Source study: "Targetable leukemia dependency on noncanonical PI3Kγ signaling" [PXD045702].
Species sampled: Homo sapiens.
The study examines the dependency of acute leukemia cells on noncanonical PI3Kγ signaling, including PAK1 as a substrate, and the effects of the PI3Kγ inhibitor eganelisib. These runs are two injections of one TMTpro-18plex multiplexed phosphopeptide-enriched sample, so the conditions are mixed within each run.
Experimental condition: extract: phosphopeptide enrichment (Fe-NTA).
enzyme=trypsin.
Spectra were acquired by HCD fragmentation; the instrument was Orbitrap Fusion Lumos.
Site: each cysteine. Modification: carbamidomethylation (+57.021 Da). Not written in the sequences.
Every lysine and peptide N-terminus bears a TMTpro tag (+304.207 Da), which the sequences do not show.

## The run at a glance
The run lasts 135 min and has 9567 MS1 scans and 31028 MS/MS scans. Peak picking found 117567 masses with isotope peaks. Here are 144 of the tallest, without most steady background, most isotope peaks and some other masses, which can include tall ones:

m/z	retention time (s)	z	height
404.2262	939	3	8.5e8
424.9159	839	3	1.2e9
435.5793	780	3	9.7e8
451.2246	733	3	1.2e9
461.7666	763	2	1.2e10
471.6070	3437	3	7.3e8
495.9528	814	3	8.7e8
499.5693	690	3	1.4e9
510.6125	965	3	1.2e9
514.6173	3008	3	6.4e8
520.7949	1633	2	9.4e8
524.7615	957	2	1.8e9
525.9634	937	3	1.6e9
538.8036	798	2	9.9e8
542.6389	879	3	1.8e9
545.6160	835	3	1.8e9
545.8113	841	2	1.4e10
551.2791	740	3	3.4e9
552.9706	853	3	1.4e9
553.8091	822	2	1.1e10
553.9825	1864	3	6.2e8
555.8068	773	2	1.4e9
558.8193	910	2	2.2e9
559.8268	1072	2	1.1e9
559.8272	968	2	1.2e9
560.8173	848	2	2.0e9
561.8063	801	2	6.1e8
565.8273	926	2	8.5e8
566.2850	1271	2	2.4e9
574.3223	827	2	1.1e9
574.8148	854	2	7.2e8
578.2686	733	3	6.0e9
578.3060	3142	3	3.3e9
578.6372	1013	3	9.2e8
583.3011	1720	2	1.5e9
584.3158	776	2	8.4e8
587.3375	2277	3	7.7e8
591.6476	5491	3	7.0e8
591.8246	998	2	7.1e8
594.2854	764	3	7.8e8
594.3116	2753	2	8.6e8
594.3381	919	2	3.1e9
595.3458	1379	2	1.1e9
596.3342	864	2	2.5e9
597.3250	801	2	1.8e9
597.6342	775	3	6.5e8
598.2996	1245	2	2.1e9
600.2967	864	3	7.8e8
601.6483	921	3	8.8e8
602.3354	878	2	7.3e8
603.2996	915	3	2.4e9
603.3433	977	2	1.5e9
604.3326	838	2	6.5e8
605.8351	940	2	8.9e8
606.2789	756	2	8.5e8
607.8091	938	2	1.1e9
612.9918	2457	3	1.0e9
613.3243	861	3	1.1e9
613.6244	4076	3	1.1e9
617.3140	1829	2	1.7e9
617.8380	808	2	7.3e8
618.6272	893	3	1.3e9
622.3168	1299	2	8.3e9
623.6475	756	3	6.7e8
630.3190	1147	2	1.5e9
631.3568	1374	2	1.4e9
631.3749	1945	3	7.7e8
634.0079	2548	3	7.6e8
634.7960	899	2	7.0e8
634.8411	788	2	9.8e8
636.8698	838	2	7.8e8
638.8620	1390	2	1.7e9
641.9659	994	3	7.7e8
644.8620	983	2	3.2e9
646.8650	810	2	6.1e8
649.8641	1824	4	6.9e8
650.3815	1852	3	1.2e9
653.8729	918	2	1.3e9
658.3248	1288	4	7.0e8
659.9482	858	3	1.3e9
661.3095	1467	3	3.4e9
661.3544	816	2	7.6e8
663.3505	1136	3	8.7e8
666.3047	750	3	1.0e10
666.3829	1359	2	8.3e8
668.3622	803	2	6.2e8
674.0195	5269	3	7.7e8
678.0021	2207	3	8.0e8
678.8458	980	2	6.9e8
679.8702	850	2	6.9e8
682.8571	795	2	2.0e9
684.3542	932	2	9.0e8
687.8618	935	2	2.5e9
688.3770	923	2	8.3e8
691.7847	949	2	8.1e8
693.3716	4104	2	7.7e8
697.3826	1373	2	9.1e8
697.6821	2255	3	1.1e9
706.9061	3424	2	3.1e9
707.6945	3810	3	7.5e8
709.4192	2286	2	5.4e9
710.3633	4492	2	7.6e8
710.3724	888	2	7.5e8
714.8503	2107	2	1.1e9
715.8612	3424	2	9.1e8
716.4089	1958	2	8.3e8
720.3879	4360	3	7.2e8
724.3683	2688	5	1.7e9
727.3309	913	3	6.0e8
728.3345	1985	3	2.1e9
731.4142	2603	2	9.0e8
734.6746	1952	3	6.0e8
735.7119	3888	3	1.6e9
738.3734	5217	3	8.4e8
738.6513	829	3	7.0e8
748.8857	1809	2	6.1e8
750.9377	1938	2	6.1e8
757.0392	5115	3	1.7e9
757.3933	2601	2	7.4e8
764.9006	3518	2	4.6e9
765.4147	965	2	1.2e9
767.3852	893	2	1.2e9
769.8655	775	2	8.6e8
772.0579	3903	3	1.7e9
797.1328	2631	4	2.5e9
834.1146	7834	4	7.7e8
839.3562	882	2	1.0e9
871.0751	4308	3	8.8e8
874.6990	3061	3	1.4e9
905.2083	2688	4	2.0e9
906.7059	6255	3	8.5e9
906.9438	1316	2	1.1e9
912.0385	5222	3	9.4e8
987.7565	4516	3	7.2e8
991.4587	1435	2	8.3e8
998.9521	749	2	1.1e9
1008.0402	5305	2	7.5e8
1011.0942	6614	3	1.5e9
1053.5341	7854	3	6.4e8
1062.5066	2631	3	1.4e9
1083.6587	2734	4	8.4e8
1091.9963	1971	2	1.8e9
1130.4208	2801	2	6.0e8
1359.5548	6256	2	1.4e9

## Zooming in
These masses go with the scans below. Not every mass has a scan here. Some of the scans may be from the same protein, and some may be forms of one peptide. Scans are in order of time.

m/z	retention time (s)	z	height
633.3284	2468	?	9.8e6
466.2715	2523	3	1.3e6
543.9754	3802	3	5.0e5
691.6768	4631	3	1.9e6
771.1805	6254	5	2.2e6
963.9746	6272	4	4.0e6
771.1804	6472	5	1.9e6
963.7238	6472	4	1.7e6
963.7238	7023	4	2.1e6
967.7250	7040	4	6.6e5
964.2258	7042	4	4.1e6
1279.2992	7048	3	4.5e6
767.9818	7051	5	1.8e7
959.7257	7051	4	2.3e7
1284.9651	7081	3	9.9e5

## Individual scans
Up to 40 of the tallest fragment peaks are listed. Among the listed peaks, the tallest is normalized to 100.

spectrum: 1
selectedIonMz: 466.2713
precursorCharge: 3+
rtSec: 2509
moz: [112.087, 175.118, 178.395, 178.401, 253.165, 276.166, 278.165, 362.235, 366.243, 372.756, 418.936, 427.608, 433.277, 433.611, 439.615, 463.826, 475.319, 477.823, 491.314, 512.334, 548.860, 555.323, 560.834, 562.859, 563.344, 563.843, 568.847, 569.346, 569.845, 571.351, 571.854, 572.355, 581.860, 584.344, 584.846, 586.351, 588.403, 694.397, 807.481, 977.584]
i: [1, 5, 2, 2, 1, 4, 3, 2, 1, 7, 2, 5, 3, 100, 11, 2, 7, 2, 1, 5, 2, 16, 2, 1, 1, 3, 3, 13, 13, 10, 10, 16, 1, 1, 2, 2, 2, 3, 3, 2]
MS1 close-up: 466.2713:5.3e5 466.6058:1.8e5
Best hit: GILRPLS(+79.97)TR
P(correct): 0.99
Protein: Nucleolar complex protein 2 homolog (NOC2L, Q9Y3T9)
Identified fragments:
Imm-R-NH3: 112.087
y1: 175.118
y2: 276.166
y5-H3PO4^2: 278.165
b1: 362.235
b4^2: 372.756
precursor-H3PO4^3: 433.611
b2: 475.319
b6^2: 477.823
b7-H3PO4^2: 512.334
y5-H3PO4: 555.323
b8-H3PO4^2: 562.859
b3: 588.403

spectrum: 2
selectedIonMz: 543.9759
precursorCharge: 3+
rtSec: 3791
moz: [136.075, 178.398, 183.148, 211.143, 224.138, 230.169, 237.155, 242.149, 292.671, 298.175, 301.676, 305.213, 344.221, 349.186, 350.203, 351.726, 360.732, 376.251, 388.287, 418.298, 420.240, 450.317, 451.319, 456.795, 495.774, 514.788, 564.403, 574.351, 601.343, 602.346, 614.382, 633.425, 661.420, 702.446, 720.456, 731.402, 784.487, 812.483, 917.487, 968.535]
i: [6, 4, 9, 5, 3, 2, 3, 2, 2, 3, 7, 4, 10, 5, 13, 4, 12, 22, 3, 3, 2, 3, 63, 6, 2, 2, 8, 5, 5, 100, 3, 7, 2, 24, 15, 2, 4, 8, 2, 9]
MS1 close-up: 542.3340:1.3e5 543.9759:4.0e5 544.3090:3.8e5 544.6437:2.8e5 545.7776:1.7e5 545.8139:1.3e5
Best hit: APEPLSS(+79.97)LK
P(correct): 0.98
Protein: CCR4-NOT transcription complex subunit 3 (CNOT3, O75175)
Identified fragments:
internal-PL-CO: 183.148
internal-PL: 211.143
internal-PLS: 298.175
intact tag: 305.213
y4-H3PO4^2: 360.732
b1: 376.251
y1: 451.319
y6^2: 514.788
y2: 564.403
a3: 574.351
b3: 602.346
y3-H3PO4: 633.425
y4-H3PO4: 720.456
y3: 731.402
a5: 784.487
b5: 812.483
b7-H3PO4: 968.535

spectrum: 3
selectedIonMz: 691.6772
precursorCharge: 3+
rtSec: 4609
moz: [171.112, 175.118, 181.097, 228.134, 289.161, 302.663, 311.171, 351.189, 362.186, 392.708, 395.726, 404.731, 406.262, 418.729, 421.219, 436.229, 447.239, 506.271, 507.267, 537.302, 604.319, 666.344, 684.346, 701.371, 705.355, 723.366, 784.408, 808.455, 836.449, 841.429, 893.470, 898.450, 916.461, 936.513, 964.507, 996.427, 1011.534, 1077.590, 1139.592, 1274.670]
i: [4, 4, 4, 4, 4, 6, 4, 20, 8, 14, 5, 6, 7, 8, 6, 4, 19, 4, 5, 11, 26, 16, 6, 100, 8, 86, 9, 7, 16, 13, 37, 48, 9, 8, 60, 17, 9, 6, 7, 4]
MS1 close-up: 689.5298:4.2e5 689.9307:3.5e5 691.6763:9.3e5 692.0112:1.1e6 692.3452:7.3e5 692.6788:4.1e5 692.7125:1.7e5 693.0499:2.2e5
Best hit: TMEGIGAIGGT(+79.97)PPAFNR
P(correct): 0.99
Protein: Non-POU domain-containing octamer-binding protein (NONO, Q15233)
Identified fragments:
internal-GI: 171.112
y1: 175.118
internal-GIG: 228.134
y2: 289.161
y5^2: 302.663
y6^2: 351.189
y7-H3PO4^2: 392.708
b1: 406.262
y8-H3PO4^2: 421.219
y3: 436.229
y10-H3PO4^2: 506.271
y4: 507.267
b2: 537.302
y5: 604.319
b3: 666.344
y6-NH3: 684.346
y6: 701.371
b4-H2O: 705.355
b4: 723.366
y7-H3PO4: 784.408
a5: 808.455
b5: 836.449
y8-H3PO4: 841.429
b6: 893.470
y9-H3PO4: 898.450
a7: 936.513
b7: 964.507
y9: 996.427
y10-H3PO4: 1011.534
b8: 1077.590
y12-H3PO4: 1139.592
b11-H3PO4: 1274.670

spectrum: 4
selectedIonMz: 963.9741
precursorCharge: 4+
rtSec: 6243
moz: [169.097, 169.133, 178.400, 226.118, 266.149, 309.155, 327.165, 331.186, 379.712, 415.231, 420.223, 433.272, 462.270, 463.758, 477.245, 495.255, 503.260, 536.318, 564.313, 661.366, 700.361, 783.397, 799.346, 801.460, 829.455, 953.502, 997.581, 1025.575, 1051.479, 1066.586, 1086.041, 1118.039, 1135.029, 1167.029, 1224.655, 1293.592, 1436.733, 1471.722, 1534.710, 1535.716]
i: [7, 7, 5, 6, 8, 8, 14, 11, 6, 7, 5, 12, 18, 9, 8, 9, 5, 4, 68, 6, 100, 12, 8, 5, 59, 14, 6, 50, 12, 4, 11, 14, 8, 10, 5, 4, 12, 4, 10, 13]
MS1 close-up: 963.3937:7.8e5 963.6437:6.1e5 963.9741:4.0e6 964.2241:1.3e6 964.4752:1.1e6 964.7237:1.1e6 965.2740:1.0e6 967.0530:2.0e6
Best hit: GAMPPAPVPAGTPAPPGPATMM(+15.99)PDGTLGLT(+79.97)PPTTER with an M+1 precursor
P(correct): 0.50
Alternative assignments: GAMPPAPVPAGTPAPPGPATM(+15.99)MPDGTLGLT(+79.97)PPTTER with an M+1 precursor (0.40)
Protein: Non-POU domain-containing octamer-binding protein (NONO, Q15233)
Identified fragments, assuming the first:
internal-PA: 169.097
internal-PAG: 226.118
internal-PPA: 266.149
internal-PAGT: 327.165
internal-PAPPG: 420.223
b2: 433.272
internal-PPAPV: 462.270
internal-PAGTPA: 495.255
a3: 536.318
b3: 564.313
b4: 661.366
y6: 700.361
y7-H3PO4: 783.397
a6: 801.460
b6: 829.455
y9-H3PO4: 953.502
a8: 997.581
b8: 1025.575
y9: 1051.479
y10-H3PO4: 1066.586
y22-H3PO4^2: 1118.039
y22-CH4SO^2: 1135.029
y22^2: 1167.029
y12-H3PO4: 1224.655
y14-H3PO4: 1436.733
y14: 1534.710
y14 M+1: 1535.716

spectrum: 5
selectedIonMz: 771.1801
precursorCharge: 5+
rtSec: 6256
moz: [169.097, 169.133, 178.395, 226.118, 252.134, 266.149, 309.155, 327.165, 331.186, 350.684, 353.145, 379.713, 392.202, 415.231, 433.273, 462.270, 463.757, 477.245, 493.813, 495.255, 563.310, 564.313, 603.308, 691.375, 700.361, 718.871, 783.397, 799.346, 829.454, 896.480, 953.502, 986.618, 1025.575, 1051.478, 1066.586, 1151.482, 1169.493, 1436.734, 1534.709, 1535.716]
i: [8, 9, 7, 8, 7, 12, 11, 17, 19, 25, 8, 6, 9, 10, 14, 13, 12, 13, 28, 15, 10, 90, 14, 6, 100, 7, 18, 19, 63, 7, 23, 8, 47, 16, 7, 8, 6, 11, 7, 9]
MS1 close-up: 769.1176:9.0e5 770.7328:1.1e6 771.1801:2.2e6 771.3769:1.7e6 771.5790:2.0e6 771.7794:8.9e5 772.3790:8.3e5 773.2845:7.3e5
Best hit: GAMPPAPVPAGTPAPPGPATMM(+15.99)PDGTLGLT(+79.97)PPTTER
P(correct): 0.50
Alternative assignments: GAMPPAPVPAGTPAPPGPATM(+15.99)MPDGTLGLT(+79.97)PPTTER (0.40)
Protein: Non-POU domain-containing octamer-binding protein (NONO, Q15233)
Identified fragments, assuming the first:
internal-PA: 169.097
internal-PAG: 226.118
internal-PPG: 252.134
internal-PPA: 266.149
internal-PAGT: 327.165
y6^2: 350.684
y7-H3PO4^2: 392.202
b2: 433.273
internal-PPAPV: 462.270
internal-PAGTPA: 495.255
b3: 564.313
y5: 603.308
y6: 700.361
y14-H3PO4^2: 718.871
y7-H3PO4: 783.397
b6: 829.454
y8-H3PO4: 896.480
y9-H3PO4: 953.502
b8: 1025.575
y9: 1051.478
y10-H3PO4: 1066.586
y14-H3PO4: 1436.734
y14: 1534.709
y14 M+1: 1535.716

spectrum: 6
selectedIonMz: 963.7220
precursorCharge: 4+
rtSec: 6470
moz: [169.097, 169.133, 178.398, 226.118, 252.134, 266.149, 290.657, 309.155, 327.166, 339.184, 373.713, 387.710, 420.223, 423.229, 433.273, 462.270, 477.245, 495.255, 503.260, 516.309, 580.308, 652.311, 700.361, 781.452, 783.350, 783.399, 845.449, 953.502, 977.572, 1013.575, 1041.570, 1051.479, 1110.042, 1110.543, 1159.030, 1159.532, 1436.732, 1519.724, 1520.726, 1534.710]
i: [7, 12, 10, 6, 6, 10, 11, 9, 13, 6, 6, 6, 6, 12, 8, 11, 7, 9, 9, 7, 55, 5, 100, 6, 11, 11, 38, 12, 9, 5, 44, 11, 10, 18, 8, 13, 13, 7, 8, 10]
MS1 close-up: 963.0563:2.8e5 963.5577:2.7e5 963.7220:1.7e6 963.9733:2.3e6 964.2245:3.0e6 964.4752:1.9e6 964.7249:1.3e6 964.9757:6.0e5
Best hit: GAM(+15.99)PPAPVPAGTPAPPGPATMMPDGTLGLT(+79.97)PPTTER
P(correct): 0.90
Protein: Non-POU domain-containing octamer-binding protein (NONO, Q15233)
Identified fragments:
internal-PA: 169.097
internal-PAG: 226.118
internal-PPG: 252.134
internal-PPA: 266.149
internal-PAGT: 327.166
internal-PAPPG: 420.223
b2: 433.273
internal-PPAPV: 462.270
internal-PAGTPA: 495.255
b3-CH4SO: 516.309
b3: 580.308
y6: 700.361
b6-CH4SO: 781.452
y7-H3PO4: 783.399
b6: 845.449
y9-H3PO4: 953.502
b8-CH4SO: 977.572
a8: 1013.575
b8: 1041.570
y9: 1051.479
y22-H3PO4^2: 1110.042
y22-H3PO4^2 M+1: 1110.543
y22^2: 1159.030
y22^2 M+1: 1159.532
y14-H3PO4: 1436.732
y14: 1534.710

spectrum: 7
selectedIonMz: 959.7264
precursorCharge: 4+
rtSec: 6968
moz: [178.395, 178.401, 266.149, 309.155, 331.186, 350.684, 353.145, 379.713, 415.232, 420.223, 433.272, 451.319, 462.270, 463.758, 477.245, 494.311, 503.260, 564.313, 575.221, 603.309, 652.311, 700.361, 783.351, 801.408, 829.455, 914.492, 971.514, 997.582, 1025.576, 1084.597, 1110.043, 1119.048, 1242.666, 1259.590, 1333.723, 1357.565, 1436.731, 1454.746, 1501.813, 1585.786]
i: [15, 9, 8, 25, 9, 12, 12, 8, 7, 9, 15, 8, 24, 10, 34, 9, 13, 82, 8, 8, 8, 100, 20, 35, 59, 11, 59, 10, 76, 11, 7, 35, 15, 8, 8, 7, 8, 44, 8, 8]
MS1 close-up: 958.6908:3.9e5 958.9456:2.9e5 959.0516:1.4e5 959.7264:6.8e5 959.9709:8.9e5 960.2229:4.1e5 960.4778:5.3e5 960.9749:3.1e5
Against scan 6, this peptide measures about 15.98 Da lighter. Shared peaks include that scan's b2 and y6. Moved by the same mass: scan 6's b3 to 564.313, b6 to 829.455, b8 to 1025.576.
Best hit: GAMPPAPVPAGT(+79.97)PAPPGPATMMPDGTLGLTPPTTER
P(correct): 0.90
Protein: Non-POU domain-containing octamer-binding protein (NONO, Q15233)
Identified fragments:
internal-PPA: 266.149
y6^2: 350.684
internal-PAPPG: 420.223
b2: 433.272
internal-PPAPV: 462.270
b3: 564.313
internal-PAGT(+79.97)PA: 575.221
y5: 603.309
y6: 700.361
y7: 801.408
b6: 829.455
y8: 914.492
y9: 971.514
a8: 997.582
b8: 1025.576
y10: 1084.597
y22-H2O^2: 1110.043
y22^2: 1119.048
y12: 1242.666
b12-H3PO4: 1333.723
y14-H2O: 1436.731
y14: 1454.746
b14-H3PO4: 1501.813
y15: 1585.786

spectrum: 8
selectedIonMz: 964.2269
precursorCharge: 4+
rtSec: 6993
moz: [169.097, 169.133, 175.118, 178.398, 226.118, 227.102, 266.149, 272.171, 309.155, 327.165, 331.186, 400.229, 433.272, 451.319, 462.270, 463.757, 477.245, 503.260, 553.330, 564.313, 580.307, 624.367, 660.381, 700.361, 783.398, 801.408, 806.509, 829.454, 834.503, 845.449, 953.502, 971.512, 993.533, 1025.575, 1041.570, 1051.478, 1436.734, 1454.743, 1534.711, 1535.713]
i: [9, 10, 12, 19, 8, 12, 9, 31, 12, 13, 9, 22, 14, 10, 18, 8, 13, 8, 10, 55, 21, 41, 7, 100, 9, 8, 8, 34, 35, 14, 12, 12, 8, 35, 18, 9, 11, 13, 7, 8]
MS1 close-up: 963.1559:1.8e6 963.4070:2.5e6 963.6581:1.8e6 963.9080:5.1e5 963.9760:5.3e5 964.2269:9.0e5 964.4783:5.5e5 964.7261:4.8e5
Best hit: GAMPPAPVPAGT(+79.97)PAPPGPATMM(+15.99)PDGTLGLTPPTTER with an M+2 precursor
P(correct): 0.35
Alternative assignments: GAMPPAPVPAGTPAPPGPATMM(+15.99)PDGTLGLT(+79.97)PPTTER with an M+2 precursor (0.30); GAMPPAPVPAGTPAPPGPATMM(+15.99)PDGT(+79.97)LGLTPPTTER with an M+2 precursor (0.10); GAMPPAPVPAGTPAPPGPAT(+79.97)MM(+15.99)PDGTLGLTPPTTER with an M+2 precursor (0.05); anything else (0.20)
Protein: Non-POU domain-containing octamer-binding protein (NONO, Q15233)
Identified fragments, assuming the first:
internal-PA: 169.097
y1: 175.118
internal-PAG: 226.118
internal-PPA: 266.149
internal-GPAT: 327.165
b2: 433.272
internal-PPAPV: 462.270
b3: 564.313
y6: 700.361
y7-H2O: 783.398
y7: 801.408
b6: 829.454
y9-H2O: 953.502
y9: 971.512
b8: 1025.575
y14-H2O: 1436.734
y14: 1454.743

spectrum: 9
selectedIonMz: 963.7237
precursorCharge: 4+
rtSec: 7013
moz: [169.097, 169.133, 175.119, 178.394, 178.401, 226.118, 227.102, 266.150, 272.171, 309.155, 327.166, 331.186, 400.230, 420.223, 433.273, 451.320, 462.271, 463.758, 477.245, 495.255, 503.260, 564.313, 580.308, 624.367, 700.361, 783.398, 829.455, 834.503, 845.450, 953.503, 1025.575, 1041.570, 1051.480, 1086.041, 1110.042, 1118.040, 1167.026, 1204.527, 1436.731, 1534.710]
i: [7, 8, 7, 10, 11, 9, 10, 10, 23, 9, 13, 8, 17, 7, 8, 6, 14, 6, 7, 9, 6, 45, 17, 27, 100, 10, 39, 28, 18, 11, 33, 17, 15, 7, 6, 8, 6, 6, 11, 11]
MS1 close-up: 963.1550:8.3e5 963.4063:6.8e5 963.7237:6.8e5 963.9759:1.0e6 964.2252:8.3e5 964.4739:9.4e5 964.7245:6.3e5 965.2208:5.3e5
The same precursor as scan 6, but 9 min later. A modification may sit on another residue here, which would move the fragments between the two sites. The peaks in common include that scan's b2, y6, y9 and y14.
Best hit: GAMPPAPVPAGTPAPPGPATMM(+15.99)PDGTLGLT(+79.97)PPTTER
P(correct): 0.50
Alternative assignments: GAMPPAPVPAGTPAPPGPATM(+15.99)MPDGTLGLT(+79.97)PPTTER (0.40)
Protein: Non-POU domain-containing octamer-binding protein (NONO, Q15233)
Identified fragments, assuming the first:
internal-PA: 169.097
y1: 175.119
internal-PAG: 226.118
internal-PPA: 266.150
internal-PAGT: 327.166
internal-PAPPG: 420.223
b2: 433.273
internal-PPAPV: 462.271
internal-PAGTPA: 495.255
b3: 564.313
y6: 700.361
y7-H3PO4: 783.398
b6: 829.455
y9-H3PO4: 953.503
b8: 1025.575
y9: 1051.480
y22-H3PO4^2: 1118.040
y22^2: 1167.026
y14-H3PO4: 1436.731
y14: 1534.710

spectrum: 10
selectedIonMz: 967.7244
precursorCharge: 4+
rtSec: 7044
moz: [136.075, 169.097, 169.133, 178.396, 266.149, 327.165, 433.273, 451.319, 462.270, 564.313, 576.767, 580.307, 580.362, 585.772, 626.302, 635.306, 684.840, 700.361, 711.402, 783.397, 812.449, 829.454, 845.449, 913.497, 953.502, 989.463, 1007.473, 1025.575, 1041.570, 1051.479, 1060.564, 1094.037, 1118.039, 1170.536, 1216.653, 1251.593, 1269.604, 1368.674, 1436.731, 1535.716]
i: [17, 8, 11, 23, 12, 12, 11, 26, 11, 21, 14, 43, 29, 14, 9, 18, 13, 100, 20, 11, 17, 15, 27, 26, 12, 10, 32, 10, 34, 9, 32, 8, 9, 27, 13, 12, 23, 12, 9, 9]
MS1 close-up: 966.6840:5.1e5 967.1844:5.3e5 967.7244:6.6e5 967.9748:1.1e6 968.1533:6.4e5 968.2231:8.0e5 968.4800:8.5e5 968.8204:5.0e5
Best hit: GAM(+15.99)PPAPVPAGTPAPPGPATMM(+15.99)PDGTLGLT(+79.97)PPTTER
P(correct): 0.45
Alternative assignments: GAM(+15.99)PPAPVPAGTPAPPGPATM(+15.99)MPDGTLGLT(+79.97)PPTTER (0.40)
Protein: Non-POU domain-containing octamer-binding protein (NONO, Q15233)
Identified fragments, assuming the first:
internal-PPA: 266.149
internal-PAGT: 327.165
b2: 433.273
internal-PPAPV: 462.270
b3: 580.307
y6: 700.361
y7-H3PO4: 783.397
b6: 845.449
y9-H3PO4: 953.502
b8: 1041.570
y9: 1051.479
y22-H3PO4^2: 1118.039
y14-H3PO4: 1436.731

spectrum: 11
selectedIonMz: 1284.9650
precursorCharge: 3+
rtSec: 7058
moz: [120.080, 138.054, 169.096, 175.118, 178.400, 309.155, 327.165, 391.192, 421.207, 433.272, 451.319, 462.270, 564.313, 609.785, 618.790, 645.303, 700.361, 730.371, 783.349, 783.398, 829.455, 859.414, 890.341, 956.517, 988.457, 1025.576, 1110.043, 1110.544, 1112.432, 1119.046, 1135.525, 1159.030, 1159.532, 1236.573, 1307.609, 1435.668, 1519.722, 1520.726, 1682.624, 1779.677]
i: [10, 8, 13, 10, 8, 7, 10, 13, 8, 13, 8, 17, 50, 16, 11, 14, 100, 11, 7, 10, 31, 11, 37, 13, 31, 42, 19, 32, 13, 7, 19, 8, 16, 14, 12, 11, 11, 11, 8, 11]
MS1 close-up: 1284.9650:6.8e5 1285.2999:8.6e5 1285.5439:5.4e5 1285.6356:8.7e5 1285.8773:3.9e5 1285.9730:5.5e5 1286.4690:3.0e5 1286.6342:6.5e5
Best hit: GAMPPAPVPAGTPAPPGPATMM(+15.99)PDGTLGLT(+79.97)PPTTER with an M+1 precursor
P(correct): 0.30
Alternative assignments: GAMPPAPVPAGTPAPPGPATM(+15.99)MPDGTLGLT(+79.97)PPTTER with an M+1 precursor (0.25); anything else (0.45)
Protein: Non-POU domain-containing octamer-binding protein (NONO, Q15233), if the peptide is right
Identified fragments, assuming the first:
y1: 175.118
internal-PAGT: 327.165
b2: 433.272
internal-PPAPV: 462.270
b3: 564.313
y6: 700.361
y7-H3PO4: 783.398
b6: 829.455
b8: 1025.576

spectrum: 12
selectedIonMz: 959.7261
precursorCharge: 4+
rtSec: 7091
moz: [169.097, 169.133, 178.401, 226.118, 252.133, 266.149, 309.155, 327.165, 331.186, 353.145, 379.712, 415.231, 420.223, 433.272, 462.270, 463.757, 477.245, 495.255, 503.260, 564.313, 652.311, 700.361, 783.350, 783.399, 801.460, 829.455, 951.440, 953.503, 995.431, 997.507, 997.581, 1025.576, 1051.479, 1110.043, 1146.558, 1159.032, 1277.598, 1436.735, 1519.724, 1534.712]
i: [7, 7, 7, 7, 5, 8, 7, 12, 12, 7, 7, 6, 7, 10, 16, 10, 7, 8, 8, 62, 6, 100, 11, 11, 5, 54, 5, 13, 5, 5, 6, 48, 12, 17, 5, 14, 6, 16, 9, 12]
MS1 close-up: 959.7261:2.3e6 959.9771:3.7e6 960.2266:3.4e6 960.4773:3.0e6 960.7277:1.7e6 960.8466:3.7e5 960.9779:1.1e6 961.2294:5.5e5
The same precursor as scan 7, but 2 min later. A modification may sit on another residue here, which would move the fragments between the two sites. Shared peaks include that scan's b2, b3, b6, b8 and y6.
Best hit: GAMPPAPVPAGTPAPPGPATMMPDGTLGLT(+79.97)PPTTER
P(correct): 0.90
Protein: Non-POU domain-containing octamer-binding protein (NONO, Q15233)
Identified fragments:
internal-PA: 169.097
internal-PAG: 226.118
internal-PPG: 252.133
internal-PPA: 266.149
internal-PAGT: 327.165
internal-PAPPG: 420.223
b2: 433.272
internal-PPAPV: 462.270
internal-PAGTPA: 495.255
b3: 564.313
y6: 700.361
y7-H3PO4: 783.399
a6: 801.460
b6: 829.455
y9-H3PO4: 953.503
a8: 997.581
b8: 1025.576
y9: 1051.479
y22-H3PO4^2: 1110.043
y10-H2O: 1146.558
y22^2: 1159.032
y14-H3PO4: 1436.735
y14: 1534.712

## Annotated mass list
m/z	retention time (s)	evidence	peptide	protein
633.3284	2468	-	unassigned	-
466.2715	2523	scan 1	GILRPLS(+79.97)TR	NOC2L
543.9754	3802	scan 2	APEPLSS(+79.97)LK	CNOT3
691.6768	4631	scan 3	TMEGIGAIGGT(+79.97)PPAFNR	NONO
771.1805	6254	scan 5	GAMPPAPVPAGTPAPPGPATMM(+15.99)PDGTLGLT(+79.97)PPTTER (site uncertain)	NONO
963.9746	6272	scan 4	GAMPPAPVPAGTPAPPGPATMM(+15.99)PDGTLGLT(+79.97)PPTTER with an M+1 precursor (site uncertain)	NONO
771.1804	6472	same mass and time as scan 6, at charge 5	GAM(+15.99)PPAPVPAGTPAPPGPATMMPDGTLGLT(+79.97)PPTTER	NONO
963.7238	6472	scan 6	GAM(+15.99)PPAPVPAGTPAPPGPATMMPDGTLGLT(+79.97)PPTTER	NONO
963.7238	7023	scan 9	GAMPPAPVPAGTPAPPGPATMM(+15.99)PDGTLGLT(+79.97)PPTTER (site uncertain)	NONO
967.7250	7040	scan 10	GAM(+15.99)PPAPVPAGTPAPPGPATMM(+15.99)PDGTLGLT(+79.97)PPTTER (site uncertain)	NONO
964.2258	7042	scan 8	GAMPPAPVPAGT(+79.97)PAPPGPATMM(+15.99)PDGTLGLTPPTTER with an M+2 precursor (site uncertain)	NONO
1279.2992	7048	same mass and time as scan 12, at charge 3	GAMPPAPVPAGTPAPPGPATMMPDGTLGLT(+79.97)PPTTER	NONO
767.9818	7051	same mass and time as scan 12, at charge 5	GAMPPAPVPAGTPAPPGPATMMPDGTLGLT(+79.97)PPTTER	NONO
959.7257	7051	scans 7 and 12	GAMPPAPVPAGTPAPPGPATMMPDGTLGLT(+79.97)PPTTER	NONO
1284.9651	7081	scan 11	GAMPPAPVPAGTPAPPGPATMM(+15.99)PDGTLGLT(+79.97)PPTTER with an M+1 precursor (only a guess)	NONO, if the peptide is right

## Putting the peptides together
- Scans 3, 4, 5, 6, 7, 8, 9, 10 and 12: 2 peptides of Non-POU domain-containing octamer-binding protein (NONO, Q15233). These scans cover residues 399-434 and 440-456 of its 471 residues. Scan 11 may belong here too.